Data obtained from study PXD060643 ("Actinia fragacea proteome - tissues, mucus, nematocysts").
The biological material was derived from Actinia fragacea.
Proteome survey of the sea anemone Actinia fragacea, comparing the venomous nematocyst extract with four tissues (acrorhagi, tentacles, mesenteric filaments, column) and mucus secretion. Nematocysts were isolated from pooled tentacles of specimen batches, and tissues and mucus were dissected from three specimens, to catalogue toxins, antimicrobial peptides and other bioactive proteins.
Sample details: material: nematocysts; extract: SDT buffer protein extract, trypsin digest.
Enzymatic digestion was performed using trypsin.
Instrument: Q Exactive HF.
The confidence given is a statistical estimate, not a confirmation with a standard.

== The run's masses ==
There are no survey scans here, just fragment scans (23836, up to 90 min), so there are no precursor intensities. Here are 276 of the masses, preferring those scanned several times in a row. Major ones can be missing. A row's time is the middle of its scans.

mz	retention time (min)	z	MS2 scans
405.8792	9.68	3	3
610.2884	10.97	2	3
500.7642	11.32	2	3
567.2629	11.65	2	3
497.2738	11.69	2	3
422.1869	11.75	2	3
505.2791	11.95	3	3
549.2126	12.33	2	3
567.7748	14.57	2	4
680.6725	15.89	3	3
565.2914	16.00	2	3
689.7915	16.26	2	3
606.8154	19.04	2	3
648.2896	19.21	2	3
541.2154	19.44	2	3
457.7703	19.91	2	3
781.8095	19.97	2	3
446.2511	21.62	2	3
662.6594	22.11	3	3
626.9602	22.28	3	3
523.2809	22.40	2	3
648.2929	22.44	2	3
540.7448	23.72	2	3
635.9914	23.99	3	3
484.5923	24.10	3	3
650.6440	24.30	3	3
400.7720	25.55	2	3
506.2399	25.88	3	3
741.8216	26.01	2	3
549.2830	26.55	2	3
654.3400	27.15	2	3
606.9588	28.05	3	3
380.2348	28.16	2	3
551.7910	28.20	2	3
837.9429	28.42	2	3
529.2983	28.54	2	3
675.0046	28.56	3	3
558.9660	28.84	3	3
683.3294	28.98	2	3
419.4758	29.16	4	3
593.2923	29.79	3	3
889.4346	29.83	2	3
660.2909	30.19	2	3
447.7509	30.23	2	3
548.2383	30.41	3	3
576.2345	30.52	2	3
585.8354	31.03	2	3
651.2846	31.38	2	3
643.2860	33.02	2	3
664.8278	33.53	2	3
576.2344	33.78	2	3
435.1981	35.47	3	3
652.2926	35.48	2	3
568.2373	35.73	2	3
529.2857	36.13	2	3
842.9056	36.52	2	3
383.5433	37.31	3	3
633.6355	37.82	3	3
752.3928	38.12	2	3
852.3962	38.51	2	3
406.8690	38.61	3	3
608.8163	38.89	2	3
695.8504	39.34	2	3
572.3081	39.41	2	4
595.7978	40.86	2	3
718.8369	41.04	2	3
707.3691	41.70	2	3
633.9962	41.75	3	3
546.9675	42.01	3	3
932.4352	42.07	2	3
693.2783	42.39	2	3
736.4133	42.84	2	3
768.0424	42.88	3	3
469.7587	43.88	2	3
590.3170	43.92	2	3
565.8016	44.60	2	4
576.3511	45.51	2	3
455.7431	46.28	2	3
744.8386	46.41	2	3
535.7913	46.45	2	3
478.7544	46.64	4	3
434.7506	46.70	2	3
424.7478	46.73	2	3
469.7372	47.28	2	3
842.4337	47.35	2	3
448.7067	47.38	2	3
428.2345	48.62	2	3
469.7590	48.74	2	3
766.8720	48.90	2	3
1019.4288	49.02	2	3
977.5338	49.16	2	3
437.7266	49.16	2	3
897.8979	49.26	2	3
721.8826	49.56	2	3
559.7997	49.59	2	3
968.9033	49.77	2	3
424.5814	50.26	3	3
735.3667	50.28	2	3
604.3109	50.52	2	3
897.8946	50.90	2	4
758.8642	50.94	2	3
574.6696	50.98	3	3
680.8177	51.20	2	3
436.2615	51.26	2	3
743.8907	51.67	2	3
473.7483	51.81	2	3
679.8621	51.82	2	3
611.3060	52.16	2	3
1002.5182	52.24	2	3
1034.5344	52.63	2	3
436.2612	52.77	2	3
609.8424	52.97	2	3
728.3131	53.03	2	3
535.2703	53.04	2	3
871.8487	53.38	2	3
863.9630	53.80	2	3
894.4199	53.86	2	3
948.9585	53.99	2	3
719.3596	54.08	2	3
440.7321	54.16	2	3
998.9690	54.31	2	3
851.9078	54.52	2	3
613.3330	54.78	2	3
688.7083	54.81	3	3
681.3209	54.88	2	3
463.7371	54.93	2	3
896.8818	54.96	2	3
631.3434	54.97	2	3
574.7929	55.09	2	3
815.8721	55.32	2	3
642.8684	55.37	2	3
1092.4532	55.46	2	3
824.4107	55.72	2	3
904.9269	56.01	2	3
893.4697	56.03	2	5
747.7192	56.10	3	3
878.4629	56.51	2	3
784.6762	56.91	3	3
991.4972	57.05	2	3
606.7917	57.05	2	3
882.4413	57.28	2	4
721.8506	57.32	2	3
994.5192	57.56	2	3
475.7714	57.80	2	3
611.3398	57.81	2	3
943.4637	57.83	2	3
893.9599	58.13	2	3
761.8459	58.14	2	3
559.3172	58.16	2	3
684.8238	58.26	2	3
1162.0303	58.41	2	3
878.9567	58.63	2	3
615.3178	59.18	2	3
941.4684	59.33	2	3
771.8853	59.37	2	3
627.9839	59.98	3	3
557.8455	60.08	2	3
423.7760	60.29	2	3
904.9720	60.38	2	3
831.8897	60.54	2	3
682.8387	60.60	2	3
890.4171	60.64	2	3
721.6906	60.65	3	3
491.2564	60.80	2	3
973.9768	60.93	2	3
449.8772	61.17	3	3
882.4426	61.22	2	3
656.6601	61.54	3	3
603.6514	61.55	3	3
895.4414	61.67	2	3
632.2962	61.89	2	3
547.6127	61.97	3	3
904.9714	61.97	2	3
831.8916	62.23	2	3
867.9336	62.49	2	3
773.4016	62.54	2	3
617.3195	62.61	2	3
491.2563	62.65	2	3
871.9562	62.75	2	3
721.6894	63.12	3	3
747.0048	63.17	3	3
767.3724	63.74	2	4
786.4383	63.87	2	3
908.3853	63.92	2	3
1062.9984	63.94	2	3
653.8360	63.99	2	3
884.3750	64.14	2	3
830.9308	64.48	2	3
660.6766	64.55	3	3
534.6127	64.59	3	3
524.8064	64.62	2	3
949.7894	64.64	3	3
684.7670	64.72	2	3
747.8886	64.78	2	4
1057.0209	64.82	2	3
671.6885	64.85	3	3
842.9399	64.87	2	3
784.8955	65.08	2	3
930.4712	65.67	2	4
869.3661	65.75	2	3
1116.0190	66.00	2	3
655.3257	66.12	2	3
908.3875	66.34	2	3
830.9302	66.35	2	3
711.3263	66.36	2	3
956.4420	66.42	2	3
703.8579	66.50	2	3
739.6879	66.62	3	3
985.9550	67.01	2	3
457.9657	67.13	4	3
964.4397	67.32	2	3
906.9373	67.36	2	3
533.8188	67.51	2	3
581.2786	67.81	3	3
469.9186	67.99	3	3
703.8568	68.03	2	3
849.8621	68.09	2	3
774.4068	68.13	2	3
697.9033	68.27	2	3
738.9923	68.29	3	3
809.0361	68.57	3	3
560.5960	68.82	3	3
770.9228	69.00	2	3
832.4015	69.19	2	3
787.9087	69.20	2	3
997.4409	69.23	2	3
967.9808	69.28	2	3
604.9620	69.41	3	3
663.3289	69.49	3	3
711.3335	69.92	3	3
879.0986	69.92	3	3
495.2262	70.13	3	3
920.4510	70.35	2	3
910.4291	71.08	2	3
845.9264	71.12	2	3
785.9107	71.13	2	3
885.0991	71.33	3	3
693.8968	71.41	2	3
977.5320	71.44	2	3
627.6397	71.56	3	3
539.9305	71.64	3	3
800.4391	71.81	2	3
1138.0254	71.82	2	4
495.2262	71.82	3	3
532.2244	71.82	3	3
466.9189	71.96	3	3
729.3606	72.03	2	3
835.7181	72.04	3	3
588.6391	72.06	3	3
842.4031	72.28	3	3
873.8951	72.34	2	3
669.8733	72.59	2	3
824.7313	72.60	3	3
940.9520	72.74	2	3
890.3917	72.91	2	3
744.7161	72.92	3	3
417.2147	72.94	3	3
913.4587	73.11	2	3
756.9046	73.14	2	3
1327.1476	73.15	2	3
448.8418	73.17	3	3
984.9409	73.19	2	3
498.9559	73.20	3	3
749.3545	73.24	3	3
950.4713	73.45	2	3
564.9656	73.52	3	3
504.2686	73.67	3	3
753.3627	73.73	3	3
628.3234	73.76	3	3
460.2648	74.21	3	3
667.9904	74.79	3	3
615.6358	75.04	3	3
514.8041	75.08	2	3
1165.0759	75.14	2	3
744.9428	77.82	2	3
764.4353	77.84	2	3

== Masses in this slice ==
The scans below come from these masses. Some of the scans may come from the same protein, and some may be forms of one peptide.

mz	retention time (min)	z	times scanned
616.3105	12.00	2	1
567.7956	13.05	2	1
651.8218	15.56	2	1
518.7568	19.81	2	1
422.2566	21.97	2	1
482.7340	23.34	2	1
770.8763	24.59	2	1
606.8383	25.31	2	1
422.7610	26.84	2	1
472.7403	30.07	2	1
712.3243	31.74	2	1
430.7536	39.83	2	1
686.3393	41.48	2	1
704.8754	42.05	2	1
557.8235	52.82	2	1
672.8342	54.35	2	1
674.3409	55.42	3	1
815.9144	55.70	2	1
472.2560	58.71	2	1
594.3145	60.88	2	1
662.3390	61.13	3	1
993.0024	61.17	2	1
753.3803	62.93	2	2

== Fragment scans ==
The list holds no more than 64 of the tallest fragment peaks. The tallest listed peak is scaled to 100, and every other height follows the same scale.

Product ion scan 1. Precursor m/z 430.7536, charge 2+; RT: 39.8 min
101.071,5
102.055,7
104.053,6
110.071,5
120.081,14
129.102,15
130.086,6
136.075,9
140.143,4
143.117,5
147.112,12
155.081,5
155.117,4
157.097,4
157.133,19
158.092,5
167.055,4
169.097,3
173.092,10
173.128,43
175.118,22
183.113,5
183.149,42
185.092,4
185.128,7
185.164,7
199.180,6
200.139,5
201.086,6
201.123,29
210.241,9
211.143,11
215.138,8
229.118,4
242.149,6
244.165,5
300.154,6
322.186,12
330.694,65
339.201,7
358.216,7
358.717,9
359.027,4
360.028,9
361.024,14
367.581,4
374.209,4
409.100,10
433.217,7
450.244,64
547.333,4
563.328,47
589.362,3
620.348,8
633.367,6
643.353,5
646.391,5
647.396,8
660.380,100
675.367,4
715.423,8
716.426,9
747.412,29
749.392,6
Assignment: ISPIQFR
Assignment confidence: firm, 99%
Fragment assignments:
- 101.071: Imm-Q
- 120.081: Imm-F
- 157.097: int SP-CO
- 158.092: y1-NH3
- 173.128: a2
- 175.118: y1
- 183.113: b2-H2O
- 183.149: int PI-CO
- 185.092: int SP
- 201.123: b2
- 211.143: int PI
- 242.149: int IQ
- 322.186: y2
- 330.694: y5^2
- 339.201: int PIQ
- 374.209: y6^2
- 433.217: y3-NH3
- 450.244: y3
- 563.328: y4
- 643.353: y5-NH3
- 660.380: y5
- 747.412: y6

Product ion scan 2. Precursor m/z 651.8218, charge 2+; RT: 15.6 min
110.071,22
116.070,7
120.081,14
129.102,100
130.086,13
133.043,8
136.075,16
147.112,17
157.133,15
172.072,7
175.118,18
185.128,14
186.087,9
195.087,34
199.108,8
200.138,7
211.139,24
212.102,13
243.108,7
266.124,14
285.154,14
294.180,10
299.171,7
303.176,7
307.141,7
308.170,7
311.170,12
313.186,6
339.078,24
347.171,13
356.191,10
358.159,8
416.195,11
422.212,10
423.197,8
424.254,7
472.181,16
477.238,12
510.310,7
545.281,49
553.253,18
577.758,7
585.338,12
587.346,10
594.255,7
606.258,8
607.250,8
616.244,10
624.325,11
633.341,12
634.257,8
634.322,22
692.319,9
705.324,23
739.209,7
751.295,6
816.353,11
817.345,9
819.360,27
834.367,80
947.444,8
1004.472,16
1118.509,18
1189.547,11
Assignment: IANGIENNSSGAR
Assignment confidence: firm, 99%
Fragment assignments:
- 157.133: a2
- 175.118: y1
- 185.128: b2
- 243.108: int ANG
- 285.154: int NGI
- 299.171: b3
- 303.176: y3
- 356.191: b4
- 477.238: y5
- 705.324: y7
- 816.353: y8-H2O
- 817.345: y8-NH3
- 834.367: y8
- 947.444: y9
- 1004.472: y10
- 1118.509: y11
- 1189.547: y12

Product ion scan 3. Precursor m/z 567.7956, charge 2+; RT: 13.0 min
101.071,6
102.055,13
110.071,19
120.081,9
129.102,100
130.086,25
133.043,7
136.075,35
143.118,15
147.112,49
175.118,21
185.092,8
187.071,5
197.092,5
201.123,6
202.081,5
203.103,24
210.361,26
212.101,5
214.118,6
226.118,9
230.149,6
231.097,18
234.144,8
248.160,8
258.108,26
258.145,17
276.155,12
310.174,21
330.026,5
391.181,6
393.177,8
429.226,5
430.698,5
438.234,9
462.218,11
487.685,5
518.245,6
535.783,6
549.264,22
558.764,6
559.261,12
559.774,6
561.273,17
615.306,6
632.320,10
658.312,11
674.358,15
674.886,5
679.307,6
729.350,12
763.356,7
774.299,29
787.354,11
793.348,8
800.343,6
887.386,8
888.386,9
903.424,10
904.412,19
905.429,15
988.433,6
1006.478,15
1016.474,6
Assignment: KTAAMAVADEK
Assignment confidence: firm, 99%
Fragment assignments:
- 102.055: Imm-E
- 129.102: y1-H2O
- 130.086: y1-NH3
- 147.112: y1
- 230.149: b2
- 258.145: y2-H2O
- 276.155: y2
- 391.181: y3
- 462.218: y4
- 632.320: y6
- 763.356: y7
- 905.429: y9
- 1006.478: y10

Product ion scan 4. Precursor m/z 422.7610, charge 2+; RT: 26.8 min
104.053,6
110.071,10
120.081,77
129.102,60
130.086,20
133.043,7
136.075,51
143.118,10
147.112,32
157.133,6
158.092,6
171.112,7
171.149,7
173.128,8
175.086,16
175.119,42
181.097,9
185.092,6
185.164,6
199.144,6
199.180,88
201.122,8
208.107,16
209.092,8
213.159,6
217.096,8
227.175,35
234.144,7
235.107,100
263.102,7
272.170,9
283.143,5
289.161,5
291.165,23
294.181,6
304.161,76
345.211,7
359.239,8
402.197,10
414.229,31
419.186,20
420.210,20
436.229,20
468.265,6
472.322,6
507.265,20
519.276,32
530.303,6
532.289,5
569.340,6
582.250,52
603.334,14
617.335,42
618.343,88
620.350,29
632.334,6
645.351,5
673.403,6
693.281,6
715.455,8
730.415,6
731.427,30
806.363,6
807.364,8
Assignment: LLVVEGSK
Assignment confidence: firm, 99%
Fragment assignments:
- 129.102: y1-H2O
- 130.086: y1-NH3
- 147.112: y1
- 199.180: a2
- 227.175: b2
- 234.144: y2
- 291.165: y3
- 402.197: y4-H2O
- 420.210: y4
- 519.276: y5
- 618.343: y6
- 731.427: y7

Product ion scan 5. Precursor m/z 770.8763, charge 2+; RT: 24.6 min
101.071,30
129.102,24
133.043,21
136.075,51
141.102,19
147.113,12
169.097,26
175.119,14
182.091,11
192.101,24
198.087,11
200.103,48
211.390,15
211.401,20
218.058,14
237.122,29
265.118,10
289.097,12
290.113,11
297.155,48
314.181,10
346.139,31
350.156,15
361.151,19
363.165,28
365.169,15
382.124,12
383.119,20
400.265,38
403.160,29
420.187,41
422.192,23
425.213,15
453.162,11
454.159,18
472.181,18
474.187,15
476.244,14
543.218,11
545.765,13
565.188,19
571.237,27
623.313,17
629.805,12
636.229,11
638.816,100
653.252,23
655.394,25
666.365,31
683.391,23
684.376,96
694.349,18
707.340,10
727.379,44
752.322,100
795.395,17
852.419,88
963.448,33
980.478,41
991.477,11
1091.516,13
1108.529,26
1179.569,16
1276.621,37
Assignment: YTPAQQGTAFNSGAK
Assignment confidence: firm, 99%
Fragment assignments:
- 101.071: Imm-Q
- 129.102: y1-H2O
- 136.075: Imm-Y
- 147.113: y1
- 237.122: a2
- 265.118: b2
- 297.155: int PAQ
- 420.187: int AFNS
- 425.213: int PAQQ
- 476.244: y5
- 545.765: y11-H2O^2
- 623.313: y6
- 629.805: y13-H2O^2
- 638.816: y13^2
- 694.349: y7
- 795.395: y8
- 852.419: y9
- 963.448: y10-NH3
- 980.478: y10
- 1091.516: y11-NH3
- 1108.529: y11
- 1179.569: y12
- 1276.621: y13

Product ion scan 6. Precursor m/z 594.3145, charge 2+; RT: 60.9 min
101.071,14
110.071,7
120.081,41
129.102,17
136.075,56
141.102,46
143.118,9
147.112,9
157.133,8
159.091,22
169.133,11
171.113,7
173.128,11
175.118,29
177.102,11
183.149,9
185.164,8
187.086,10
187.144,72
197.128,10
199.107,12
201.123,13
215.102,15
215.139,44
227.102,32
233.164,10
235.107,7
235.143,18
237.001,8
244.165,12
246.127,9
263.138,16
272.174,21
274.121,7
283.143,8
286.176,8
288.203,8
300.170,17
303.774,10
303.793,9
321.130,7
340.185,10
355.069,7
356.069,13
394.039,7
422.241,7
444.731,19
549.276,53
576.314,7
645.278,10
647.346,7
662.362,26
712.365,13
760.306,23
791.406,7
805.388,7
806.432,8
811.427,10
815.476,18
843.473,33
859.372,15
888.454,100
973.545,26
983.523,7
Assignment: IWPELPGYGR
Assignment confidence: good, 90%
Fragment assignments:
- 136.075: Imm-Y
- 159.091: Imm-W
- 175.118: y1
- 272.174: a2
- 300.170: b2
- 340.185: int PEL
- 444.731: y8^2
- 549.276: y5
- 662.362: y6
- 791.406: y7
- 888.454: y8

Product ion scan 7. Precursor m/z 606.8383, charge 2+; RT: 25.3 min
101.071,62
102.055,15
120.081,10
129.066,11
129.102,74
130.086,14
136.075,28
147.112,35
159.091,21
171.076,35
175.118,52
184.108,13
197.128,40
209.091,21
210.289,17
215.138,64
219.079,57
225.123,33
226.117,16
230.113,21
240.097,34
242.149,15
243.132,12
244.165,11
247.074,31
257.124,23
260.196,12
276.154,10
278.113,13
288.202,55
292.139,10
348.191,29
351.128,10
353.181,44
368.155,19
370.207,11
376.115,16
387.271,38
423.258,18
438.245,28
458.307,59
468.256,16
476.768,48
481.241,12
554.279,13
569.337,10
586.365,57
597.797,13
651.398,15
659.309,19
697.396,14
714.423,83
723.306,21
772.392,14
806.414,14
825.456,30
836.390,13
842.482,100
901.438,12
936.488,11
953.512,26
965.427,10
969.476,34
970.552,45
Assignment: ELQQQQAVLR
Assignment confidence: firm, 99%
Fragment assignments:
- 101.071: Imm-Q
- 102.055: a1
- 175.118: y1
- 215.138: a2
- 225.123: b2-H2O
- 242.149: int LQ
- 243.132: b2
- 257.124: int QQ
- 288.202: y2
- 353.181: b3-H2O
- 370.207: int LQQ
- 387.271: y3
- 458.307: y4
- 481.241: b4-H2O
- 569.337: y5-NH3
- 586.365: y5
- 697.396: y6-NH3
- 714.423: y6
- 825.456: y7-NH3
- 842.482: y7
- 953.512: y8-NH3

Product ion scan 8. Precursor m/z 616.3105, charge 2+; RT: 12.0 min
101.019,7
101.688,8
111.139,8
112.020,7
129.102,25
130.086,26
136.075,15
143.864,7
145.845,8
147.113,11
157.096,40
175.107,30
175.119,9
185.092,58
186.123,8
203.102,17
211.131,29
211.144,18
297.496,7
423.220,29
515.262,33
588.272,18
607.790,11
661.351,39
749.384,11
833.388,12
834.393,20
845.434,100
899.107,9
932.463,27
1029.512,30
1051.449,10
Assignment: TTPSPSPSTTQK
Assignment confidence: good, 90%
Fragment assignments:
- 129.102: y1-H2O
- 130.086: y1-NH3
- 147.113: y1
- 175.107: a2
- 185.092: b2-H2O
- 203.102: b2
- 423.220: y8^2
- 515.262: y10^2
- 607.790: prec-NH3^2
- 661.351: y6
- 845.434: y8
- 932.463: y9
- 1029.512: y10

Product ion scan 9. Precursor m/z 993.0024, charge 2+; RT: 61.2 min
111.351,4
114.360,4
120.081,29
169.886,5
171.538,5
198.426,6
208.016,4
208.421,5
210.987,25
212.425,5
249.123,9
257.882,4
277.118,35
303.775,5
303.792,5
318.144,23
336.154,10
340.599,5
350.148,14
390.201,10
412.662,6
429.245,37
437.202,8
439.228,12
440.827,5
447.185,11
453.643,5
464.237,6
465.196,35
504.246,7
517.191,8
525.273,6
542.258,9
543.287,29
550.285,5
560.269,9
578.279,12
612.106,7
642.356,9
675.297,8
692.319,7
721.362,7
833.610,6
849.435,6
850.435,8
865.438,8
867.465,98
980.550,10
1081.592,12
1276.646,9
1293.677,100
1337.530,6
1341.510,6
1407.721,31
Assignment: STFELNPDTLPQVNPNAK
Assignment confidence: firm, 99%
Fragment assignments:
- 120.081: Imm-F
- 249.123: int TF
- 277.118: int FE
- 318.144: b3-H2O
- 336.154: b3
- 390.201: int FEL
- 429.245: y4
- 437.202: a4
- 439.228: int PQVN
- 447.185: b4-H2O
- 465.196: b4
- 504.246: int FELN
- 543.287: y5
- 550.285: a5
- 560.269: b5-H2O
- 578.279: b5
- 642.356: y6
- 675.297: b6-NH3
- 692.319: b6
- 850.435: y8-NH3
- 867.465: y8
- 980.550: y9
- 1081.592: y10
- 1276.646: y12-NH3
- 1293.677: y12
- 1407.721: y13

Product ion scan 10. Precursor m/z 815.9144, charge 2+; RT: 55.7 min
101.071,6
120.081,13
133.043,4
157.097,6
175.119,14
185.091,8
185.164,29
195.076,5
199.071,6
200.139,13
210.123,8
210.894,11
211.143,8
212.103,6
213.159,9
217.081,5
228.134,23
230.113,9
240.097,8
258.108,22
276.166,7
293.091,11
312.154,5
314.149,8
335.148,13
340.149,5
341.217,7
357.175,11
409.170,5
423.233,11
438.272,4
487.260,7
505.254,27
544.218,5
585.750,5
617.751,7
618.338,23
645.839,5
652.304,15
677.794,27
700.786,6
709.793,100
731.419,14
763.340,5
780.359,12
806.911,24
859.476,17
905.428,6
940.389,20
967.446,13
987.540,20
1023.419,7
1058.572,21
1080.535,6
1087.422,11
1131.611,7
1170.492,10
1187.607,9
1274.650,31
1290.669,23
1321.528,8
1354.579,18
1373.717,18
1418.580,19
Assignment: QEVSEAQQLLGIC(cam)R
Assignment confidence: firm, 99%
Fragment assignments:
- 101.071: a1
- 133.043: Imm-C(cam)
- 175.119: y1
- 230.113: a2
- 240.097: b2-H2O
- 258.108: b2
- 335.148: y2
- 340.149: b3-NH3
- 357.175: b3
- 505.254: y4
- 618.338: y5
- 731.419: y6
- 806.911: prec-H2O^2
- 859.476: y7
- 987.540: y8
- 1058.572: y9
- 1187.607: y10
- 1274.650: y11
- 1373.717: y12

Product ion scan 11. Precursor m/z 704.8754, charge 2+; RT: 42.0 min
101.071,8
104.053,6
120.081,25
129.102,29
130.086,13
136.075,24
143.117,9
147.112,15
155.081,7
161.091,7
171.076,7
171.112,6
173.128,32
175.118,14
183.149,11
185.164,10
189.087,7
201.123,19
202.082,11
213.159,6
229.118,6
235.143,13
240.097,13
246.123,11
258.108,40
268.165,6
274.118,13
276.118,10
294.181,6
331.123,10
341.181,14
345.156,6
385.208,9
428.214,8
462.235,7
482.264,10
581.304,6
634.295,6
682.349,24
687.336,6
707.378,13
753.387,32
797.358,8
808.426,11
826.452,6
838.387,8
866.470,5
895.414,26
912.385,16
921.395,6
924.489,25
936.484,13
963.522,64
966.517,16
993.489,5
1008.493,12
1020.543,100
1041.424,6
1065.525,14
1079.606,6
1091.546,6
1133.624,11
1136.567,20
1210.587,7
Assignment: TSSIGPIATATYAR
Assignment confidence: firm, 99%
Fragment assignments:
- 136.075: Imm-Y
- 161.091: a2
- 171.076: b2-H2O
- 175.118: y1
- 189.087: b2
- 258.108: b3-H2O
- 268.165: int IGP
- 276.118: b3
- 428.214: b5-H2O
- 482.264: y9^2
- 581.304: y5
- 682.349: y6
- 753.387: y7
- 866.470: y8
- 963.522: y9
- 1020.543: y10
- 1133.624: y11

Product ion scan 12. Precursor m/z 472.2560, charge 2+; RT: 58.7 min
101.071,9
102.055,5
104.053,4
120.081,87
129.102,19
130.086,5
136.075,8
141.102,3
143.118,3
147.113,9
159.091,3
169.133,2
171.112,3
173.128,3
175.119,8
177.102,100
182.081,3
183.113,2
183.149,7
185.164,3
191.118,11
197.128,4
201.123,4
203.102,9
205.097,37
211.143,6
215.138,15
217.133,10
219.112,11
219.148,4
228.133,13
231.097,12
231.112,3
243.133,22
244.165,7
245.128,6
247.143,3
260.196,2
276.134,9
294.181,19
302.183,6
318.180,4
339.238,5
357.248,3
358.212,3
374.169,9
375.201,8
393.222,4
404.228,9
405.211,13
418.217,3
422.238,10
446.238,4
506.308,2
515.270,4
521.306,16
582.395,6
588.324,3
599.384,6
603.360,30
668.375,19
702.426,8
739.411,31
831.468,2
Assignment: GFAFVQFK
Assignment confidence: firm, 99%
Fragment assignments:
- 101.071: Imm-Q
- 120.081: Imm-F
- 129.102: y1-H2O
- 130.086: y1-NH3
- 147.113: y1
- 177.102: a2
- 191.118: int FA-CO
- 205.097: b2
- 219.112: int FA
- 219.148: int FV-CO
- 228.133: int VQ
- 247.143: int FV
- 276.134: b3
- 294.181: y2
- 318.180: int AFV
- 375.201: int FVQ
- 404.228: y3-H2O
- 405.211: y3-NH3
- 422.238: y3
- 446.238: int AFVQ
- 521.306: y4
- 668.375: y5
- 739.411: y6
Apparently also in the isolation window: LEVPIFAR/2 at m/z 472.78, with y1 175.119, b2 243.133, y3 393.222, y4 506.308, y5 603.360, y6 702.426, y7 831.468

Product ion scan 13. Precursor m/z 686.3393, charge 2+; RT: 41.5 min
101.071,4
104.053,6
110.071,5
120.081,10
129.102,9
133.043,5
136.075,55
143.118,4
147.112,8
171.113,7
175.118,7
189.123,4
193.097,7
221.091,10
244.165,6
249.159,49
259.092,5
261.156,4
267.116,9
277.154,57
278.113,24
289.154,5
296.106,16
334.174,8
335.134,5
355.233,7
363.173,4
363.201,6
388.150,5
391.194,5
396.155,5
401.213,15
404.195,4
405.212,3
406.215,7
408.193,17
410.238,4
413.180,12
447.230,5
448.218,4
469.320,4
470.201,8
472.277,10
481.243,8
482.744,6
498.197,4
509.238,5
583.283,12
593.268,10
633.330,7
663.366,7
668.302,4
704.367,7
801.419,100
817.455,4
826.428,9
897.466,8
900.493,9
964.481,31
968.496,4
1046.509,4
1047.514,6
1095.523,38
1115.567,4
Assignment: YIMYPASVSGQR
Assignment confidence: firm, 99%
Fragment assignments:
- 101.071: Imm-Q
- 104.053: Imm-M
- 136.075: Imm-Y
- 175.118: y1
- 249.159: a2
- 277.154: b2
- 401.213: y8^2
- 408.193: b3
- 447.230: y4
- 482.744: y9^2
- 633.330: y6
- 704.367: y7
- 801.419: y8
- 964.481: y9
- 1095.523: y10

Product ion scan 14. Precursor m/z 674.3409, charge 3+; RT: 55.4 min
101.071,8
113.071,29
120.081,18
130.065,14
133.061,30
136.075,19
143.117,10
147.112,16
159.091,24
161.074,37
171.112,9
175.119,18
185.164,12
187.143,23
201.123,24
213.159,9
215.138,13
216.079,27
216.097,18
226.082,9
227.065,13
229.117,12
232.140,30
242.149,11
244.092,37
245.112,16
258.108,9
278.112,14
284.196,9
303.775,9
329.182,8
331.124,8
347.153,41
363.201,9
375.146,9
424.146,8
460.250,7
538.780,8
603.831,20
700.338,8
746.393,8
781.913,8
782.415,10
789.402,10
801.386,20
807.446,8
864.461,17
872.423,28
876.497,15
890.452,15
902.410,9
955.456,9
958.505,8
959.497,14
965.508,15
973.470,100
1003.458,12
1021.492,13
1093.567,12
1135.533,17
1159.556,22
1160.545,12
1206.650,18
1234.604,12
Assignment: DQSQADAVLQTGPHILDGR
Assignment confidence: firm, 99%
Fragment assignments:
- 101.071: Imm-Q
- 175.119: y1
- 216.097: a2
- 226.082: b2-H2O
- 227.065: b2-NH3
- 232.140: y2
- 244.092: b2
- 258.108: int ADA
- 284.196: int AVL
- 331.124: b3
- 460.250: y4
- 538.780: y10-NH3^2
- 603.831: y11^2
- 746.393: y14^2
- 781.913: y15^2
- 782.415: y15^2 13C
- 807.446: y7
- 864.461: y8
- 965.508: y9
- 1093.567: y10
- 1206.650: y11

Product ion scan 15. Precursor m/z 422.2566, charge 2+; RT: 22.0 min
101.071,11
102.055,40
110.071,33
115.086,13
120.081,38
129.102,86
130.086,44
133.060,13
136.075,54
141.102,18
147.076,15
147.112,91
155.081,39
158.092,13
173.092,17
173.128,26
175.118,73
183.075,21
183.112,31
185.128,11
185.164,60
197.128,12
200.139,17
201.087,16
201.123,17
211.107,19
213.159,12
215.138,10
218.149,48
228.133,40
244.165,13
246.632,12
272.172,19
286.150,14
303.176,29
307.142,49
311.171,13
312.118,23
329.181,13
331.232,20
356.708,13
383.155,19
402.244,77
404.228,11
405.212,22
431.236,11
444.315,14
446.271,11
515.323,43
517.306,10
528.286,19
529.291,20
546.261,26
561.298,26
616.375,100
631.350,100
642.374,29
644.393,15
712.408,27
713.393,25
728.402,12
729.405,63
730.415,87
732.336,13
Assignment: LNTLVQR
Assignment confidence: firm, 99%
Fragment assignments:
- 101.071: Imm-Q
- 158.092: y1-NH3
- 175.118: y1
- 200.139: a2
- 211.107: b2-NH3
- 228.133: b2
- 286.150: y2-NH3
- 303.176: y2
- 311.171: b3-H2O
- 329.181: b3
- 356.708: y6-H2O^2
- 402.244: y3
- 515.323: y4
- 616.375: y5
- 712.408: y6-H2O
- 713.393: y6-NH3
- 730.415: y6

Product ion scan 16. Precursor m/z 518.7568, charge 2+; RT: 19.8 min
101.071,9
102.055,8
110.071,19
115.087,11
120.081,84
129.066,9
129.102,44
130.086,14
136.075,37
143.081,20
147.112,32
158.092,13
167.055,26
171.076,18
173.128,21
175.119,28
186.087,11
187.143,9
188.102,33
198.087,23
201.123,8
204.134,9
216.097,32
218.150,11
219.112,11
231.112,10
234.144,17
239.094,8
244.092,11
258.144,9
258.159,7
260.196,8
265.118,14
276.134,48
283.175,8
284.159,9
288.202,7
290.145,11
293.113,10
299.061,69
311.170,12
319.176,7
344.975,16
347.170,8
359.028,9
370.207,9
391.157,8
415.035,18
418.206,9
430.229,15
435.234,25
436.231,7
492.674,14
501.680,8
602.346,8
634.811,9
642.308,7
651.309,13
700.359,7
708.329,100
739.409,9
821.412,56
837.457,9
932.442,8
Assignment: NTIGSEPYR
Assignment confidence: firm, 99%
Fragment assignments:
- 102.055: Imm-E
- 136.075: Imm-Y
- 158.092: y1-NH3
- 175.119: y1
- 188.102: a2
- 198.087: b2-H2O
- 216.097: b2
- 258.144: int IGS
- 311.170: b3-H2O
- 418.206: y3-NH3
- 435.234: y3
- 651.309: y5
- 708.329: y6
- 821.412: y7

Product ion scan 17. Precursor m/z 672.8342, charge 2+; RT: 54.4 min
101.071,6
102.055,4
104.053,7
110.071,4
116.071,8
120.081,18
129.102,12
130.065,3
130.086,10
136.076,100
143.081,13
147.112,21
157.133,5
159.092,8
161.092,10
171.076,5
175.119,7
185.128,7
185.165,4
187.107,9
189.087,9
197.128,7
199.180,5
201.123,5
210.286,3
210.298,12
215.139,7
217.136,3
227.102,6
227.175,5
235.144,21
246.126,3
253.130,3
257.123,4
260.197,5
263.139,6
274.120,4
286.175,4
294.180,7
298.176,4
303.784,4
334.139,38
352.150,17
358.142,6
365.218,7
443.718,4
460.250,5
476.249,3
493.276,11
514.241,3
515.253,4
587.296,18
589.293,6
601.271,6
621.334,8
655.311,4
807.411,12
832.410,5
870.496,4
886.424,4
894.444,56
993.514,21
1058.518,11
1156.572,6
Assignment: STYVSWQQAFK
Assignment confidence: firm, 99%
Fragment assignments:
- 101.071: Imm-Q
- 120.081: Imm-F
- 129.102: y1-H2O
- 130.086: y1-NH3
- 136.076: Imm-Y
- 147.112: y1
- 159.092: Imm-W
- 161.092: a2
- 171.076: b2-H2O
- 187.107: int VS
- 189.087: b2
- 235.144: int YV-CO
- 257.123: int QQ
- 263.139: int YV
- 274.120: int SW
- 294.180: y2
- 334.139: b3-H2O
- 352.150: b3
- 365.218: y3
- 476.249: y4-NH3
- 493.276: y4
- 514.241: int WQQA
- 621.334: y5
- 807.411: y6
- 894.444: y7
- 993.514: y8
- 1156.572: y9

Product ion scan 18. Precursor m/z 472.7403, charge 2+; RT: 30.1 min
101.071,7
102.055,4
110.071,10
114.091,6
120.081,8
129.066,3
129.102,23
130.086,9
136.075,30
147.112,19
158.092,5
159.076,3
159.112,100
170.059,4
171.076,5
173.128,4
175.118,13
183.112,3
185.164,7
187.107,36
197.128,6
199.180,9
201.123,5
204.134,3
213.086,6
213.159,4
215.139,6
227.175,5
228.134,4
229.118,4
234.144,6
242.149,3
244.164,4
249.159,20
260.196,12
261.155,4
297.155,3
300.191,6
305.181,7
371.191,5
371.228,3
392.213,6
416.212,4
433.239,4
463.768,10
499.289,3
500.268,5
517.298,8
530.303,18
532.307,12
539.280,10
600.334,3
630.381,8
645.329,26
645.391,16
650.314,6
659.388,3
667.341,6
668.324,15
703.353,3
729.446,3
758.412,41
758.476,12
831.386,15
Assignment: IYEFGTSK
Assignment confidence: firm, 99%
Fragment assignments:
- 102.055: Imm-E
- 120.081: Imm-F
- 129.102: y1-H2O
- 130.086: y1-NH3
- 136.075: Imm-Y
- 147.112: y1
- 234.144: y2
- 249.159: a2
- 392.213: y4
- 539.280: y5
- 650.314: y6-H2O
- 668.324: y6
- 831.386: y7

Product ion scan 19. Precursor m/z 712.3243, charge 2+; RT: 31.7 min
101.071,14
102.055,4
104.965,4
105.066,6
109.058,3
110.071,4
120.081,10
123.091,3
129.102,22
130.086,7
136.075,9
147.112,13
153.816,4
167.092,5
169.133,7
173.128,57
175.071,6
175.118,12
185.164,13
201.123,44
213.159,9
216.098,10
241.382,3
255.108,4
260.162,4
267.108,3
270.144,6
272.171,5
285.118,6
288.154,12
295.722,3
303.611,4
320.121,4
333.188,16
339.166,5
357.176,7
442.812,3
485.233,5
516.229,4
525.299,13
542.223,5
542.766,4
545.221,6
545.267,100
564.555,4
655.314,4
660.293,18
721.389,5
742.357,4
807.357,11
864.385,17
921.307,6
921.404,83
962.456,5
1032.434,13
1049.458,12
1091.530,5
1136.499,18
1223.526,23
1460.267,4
Assignment: SLSSQGGFDPDSAR
Assignment confidence: firm, 99%
Fragment assignments:
- 101.071: Imm-Q
- 120.081: Imm-F
- 173.128: a2
- 175.071: int SS
- 175.118: y1
- 201.123: b2
- 216.098: int SQ
- 260.162: a3
- 270.144: b3-H2O
- 288.154: b3
- 320.121: int GFD
- 333.188: y3
- 357.176: b4-H2O
- 485.233: b5-H2O
- 516.229: y10-H2O^2
- 545.267: y5
- 660.293: y6
- 807.357: y7
- 864.385: y8
- 921.404: y9
- 1032.434: y10-NH3
- 1049.458: y10
- 1136.499: y11
- 1223.526: y12

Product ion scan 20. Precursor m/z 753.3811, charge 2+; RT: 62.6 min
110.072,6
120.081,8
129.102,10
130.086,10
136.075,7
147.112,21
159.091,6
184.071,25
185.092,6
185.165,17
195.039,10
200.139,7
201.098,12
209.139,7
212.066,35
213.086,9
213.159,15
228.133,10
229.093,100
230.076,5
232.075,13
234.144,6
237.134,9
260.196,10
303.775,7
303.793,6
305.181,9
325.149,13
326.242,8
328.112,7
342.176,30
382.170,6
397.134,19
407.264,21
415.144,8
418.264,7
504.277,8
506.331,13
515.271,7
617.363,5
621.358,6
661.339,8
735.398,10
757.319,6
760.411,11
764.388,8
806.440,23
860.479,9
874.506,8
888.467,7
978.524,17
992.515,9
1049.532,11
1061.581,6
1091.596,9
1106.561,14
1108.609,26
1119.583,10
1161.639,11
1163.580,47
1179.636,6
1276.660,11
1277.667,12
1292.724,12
Assignment: NNLGGGWANDVFIK via the M+1 peak
Assignment confidence: good, 90%
Fragment assignments:
- 120.081: Imm-F
- 129.102: y1-H2O
- 130.086: y1-NH3
- 147.112: y1
- 159.091: Imm-W
- 200.139: int NL-CO
- 201.098: a2
- 212.066: b2-NH3
- 228.133: int NL
- 229.093: b2
- 230.076: int ND
- 260.196: y2
- 325.149: b3-NH3
- 342.176: b3
- 382.170: b4-NH3
- 407.264: y3
- 506.331: y4
- 621.358: y5
- 735.398: y6
- 806.440: y7
- 992.515: y8
- 1049.532: y9
- 1106.561: y10
- 1163.580: y11
- 1276.660: y12
- 1277.667: y12 13C

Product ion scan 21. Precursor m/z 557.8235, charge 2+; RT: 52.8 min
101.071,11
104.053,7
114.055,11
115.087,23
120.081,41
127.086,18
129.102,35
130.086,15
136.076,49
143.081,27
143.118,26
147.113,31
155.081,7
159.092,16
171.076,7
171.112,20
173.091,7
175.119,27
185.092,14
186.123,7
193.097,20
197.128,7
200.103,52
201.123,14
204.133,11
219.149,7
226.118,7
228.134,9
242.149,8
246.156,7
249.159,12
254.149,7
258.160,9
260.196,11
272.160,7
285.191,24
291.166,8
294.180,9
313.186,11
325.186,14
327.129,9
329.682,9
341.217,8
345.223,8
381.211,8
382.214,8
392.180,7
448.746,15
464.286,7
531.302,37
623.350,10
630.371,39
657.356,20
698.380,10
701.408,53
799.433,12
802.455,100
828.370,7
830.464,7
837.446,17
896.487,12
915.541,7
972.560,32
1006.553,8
Assignment: AAGLTAVWVAR
Assignment confidence: firm, 99%
Fragment assignments:
- 115.087: a2
- 143.081: b2
- 159.092: Imm-W
- 175.119: y1
- 200.103: b3
- 242.149: int AGL
- 246.156: y2
- 254.149: int GLT-H2O
- 272.160: int GLT
- 285.191: a4
- 313.186: b4
- 345.223: y3
- 531.302: y4
- 630.371: y5
- 701.408: y6
- 802.455: y7
- 915.541: y8
- 972.560: y9

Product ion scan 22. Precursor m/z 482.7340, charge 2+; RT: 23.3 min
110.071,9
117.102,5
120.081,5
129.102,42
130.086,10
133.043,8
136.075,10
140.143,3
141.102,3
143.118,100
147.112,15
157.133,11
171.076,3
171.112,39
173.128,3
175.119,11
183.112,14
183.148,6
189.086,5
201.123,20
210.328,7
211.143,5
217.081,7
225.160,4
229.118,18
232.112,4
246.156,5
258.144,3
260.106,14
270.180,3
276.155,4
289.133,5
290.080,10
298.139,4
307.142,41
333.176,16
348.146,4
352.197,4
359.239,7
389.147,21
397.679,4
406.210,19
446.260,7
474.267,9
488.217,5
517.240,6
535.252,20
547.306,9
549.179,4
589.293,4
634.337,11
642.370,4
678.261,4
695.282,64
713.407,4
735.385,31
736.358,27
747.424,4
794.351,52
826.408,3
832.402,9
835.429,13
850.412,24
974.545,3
Assignment: GIVC(cam)EVC(cam)K
Assignment confidence: firm, 99%
Fragment assignments:
- 129.102: y1-H2O
- 130.086: y1-NH3
- 133.043: Imm-C(cam)
- 143.118: a2
- 147.112: y1
- 171.112: b2
- 232.112: int VC(cam)-CO
- 260.106: int VC(cam)
- 270.180: b3
- 289.133: y2-H2O
- 290.080: int C(cam)E
- 307.142: y2
- 348.146: y5^2
- 389.147: int VC(cam)E
- 397.679: y6^2
- 406.210: y3
- 488.217: int VC(cam)EV
- 517.240: y4-H2O
- 535.252: y4
- 549.179: int C(cam)EVC(cam)
- 678.261: y5-NH3
- 695.282: y5
- 794.351: y6
Apparently also in the isolation window: LDTSTLGEK/2 at m/z 482.25, with b2 229.118, y2 276.155, y3 333.176, y4 446.260, y5 547.306, y6 634.337, y7 735.385, y8 850.412

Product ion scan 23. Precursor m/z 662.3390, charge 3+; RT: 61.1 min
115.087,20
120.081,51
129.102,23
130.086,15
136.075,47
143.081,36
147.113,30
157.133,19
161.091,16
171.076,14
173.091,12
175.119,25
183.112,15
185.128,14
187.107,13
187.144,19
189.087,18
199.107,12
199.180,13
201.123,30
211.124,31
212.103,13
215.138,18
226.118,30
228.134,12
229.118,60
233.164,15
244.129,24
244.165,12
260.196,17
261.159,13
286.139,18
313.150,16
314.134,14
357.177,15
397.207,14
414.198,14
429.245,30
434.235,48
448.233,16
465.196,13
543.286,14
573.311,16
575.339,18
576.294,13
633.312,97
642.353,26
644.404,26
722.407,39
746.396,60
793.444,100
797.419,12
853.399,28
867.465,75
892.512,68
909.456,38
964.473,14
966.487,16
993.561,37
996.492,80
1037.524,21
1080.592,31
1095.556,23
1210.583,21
The same neutral mass as scan 9, in a different charge state and at about the same time. The peaks in common include that scan's b4, y4, y5, y6 and y8.
Assignment: STFELNPDTLPQVNPNAK
Assignment confidence: good, 90%
Fragment assignments:
- 120.081: Imm-F
- 129.102: y1-H2O
- 130.086: y1-NH3
- 147.113: y1
- 161.091: a2
- 171.076: b2-H2O
- 189.087: b2
- 201.123: y2-NH3
- 314.134: int PDT
- 357.177: int ELN
- 429.245: y4
- 434.235: y8^2
- 465.196: b4
- 543.286: y5
- 642.353: y6
- 867.465: y8
Apparently also in the isolation window: AATSTVAFSDLLK/2 at m/z 662.36, with b2 143.081, b3 244.129, y2 260.196, y5 575.339, y6 722.407, y7 793.444, y8 892.512, y9 993.561, y10 1080.592

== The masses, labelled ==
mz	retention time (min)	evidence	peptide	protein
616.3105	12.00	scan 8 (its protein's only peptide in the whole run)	TTPSPSPSTTQK	Sorting nexin-17 (A0A6P8I5L6) (rests on one peptide)
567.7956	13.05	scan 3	KTAAMAVADEK	peptidylprolyl isomerase (A0A6P8ISL5)
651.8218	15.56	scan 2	IANGIENNSSGAR	E3 ubiquitin-protein ligase UBR4-like isoform X1 (A0A6P8HBM5)
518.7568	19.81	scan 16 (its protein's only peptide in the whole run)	NTIGSEPYR	Neutral alpha-glucosidase AB (A0A6P8HGI2) (rests on one peptide)
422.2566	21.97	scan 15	LNTLVQR	Coatomer subunit alpha (A0A6P8HXX5)
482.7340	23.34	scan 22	GIVC(cam)EVC(cam)K	Coatomer subunit alpha (A0A6P8HXX5)
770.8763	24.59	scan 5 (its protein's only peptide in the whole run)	YTPAQQGTAFNSGAK	SNW domain-containing protein 1-like (A0A6P8J5W5) (rests on one peptide)
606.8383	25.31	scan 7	ELQQQQAVLR	Heterogeneous nuclear ribonucleoprotein D-like isoform X6 (A0A6P8HJM9)
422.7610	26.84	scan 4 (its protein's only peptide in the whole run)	LLVVEGSK	CAAX prenyl protease (A0A6P8IKY4) (rests on one peptide)
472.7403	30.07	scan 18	IYEFGTSK	Coatomer subunit alpha (A0A6P8HXX5)
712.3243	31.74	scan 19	SLSSQGGFDPDSAR	E3 ubiquitin-protein ligase UBR4-like isoform X1 (A0A6P8HBM5)
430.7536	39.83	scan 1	ISPIQFR	Coatomer subunit alpha (A0A6P8HXX5)
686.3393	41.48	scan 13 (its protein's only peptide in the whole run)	YIMYPASVSGQR	ADAM 17-like protease isoform X1 (A0A6P8HGC5) (rests on one peptide)
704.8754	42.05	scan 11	TSSIGPIATATYAR	Heterogeneous nuclear ribonucleoprotein D-like isoform X6 (A0A6P8HJM9)
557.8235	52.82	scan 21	AAGLTAVWVAR	Coatomer subunit alpha (A0A6P8HXX5)
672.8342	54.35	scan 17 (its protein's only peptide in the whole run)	STYVSWQQAFK	Uncharacterized protein LOC116302187 (A0A6P8IKF7) (rests on one peptide)
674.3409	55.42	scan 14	DQSQADAVLQTGPHILDGR	Heterogeneous nuclear ribonucleoprotein D-like isoform X6 (A0A6P8HJM9)
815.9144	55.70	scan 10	QEVSEAQQLLGIC(cam)R	Coatomer subunit alpha (A0A6P8HXX5)
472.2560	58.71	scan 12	GFAFVQFK	Heterogeneous nuclear ribonucleoprotein D-like isoform X6 (A0A6P8HJM9)
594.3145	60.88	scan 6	IWPELPGYGR	E3 ubiquitin-protein ligase UBR4-like isoform X1 (A0A6P8HBM5)
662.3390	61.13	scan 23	STFELNPDTLPQVNPNAK	Coatomer subunit alpha (A0A6P8HXX5)
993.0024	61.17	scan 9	STFELNPDTLPQVNPNAK	Coatomer subunit alpha (A0A6P8HXX5)
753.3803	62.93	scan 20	NNLGGGWANDVFIK via the M+1 peak	Uncharacterized protein LOC116302554 (A0A6P8IME2)

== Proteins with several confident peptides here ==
- Scans 1, 9, 10, 15, 18, 21, 22 and 23: 7 peptides of Coatomer subunit alpha (LOC116294130, A0A6P8HXX5, Actinia tenebrosa). These scans cover residues 345-352, 416-426, 779-796, 1003-1009, 1045-1058, 1198-1205 and 1218-1224 of its 1224 residues.
- Scans 2, 6 and 19: 3 peptides of E3 ubiquitin-protein ligase UBR4-like isoform X1 (LOC116290180, A0A6P8HBM5, Actinia tenebrosa). These scans cover residues 636-649, 837-846 and 2059-2071 of its 2584 residues.
- Scans 7, 11, 12 and 14: 4 peptides of Heterogeneous nuclear ribonucleoprotein D-like isoform X6 (LOC116293308, A0A6P8HJM9, Actinia tenebrosa). These scans cover residues 71-97, 197-206 and 327-340 of its 348 residues.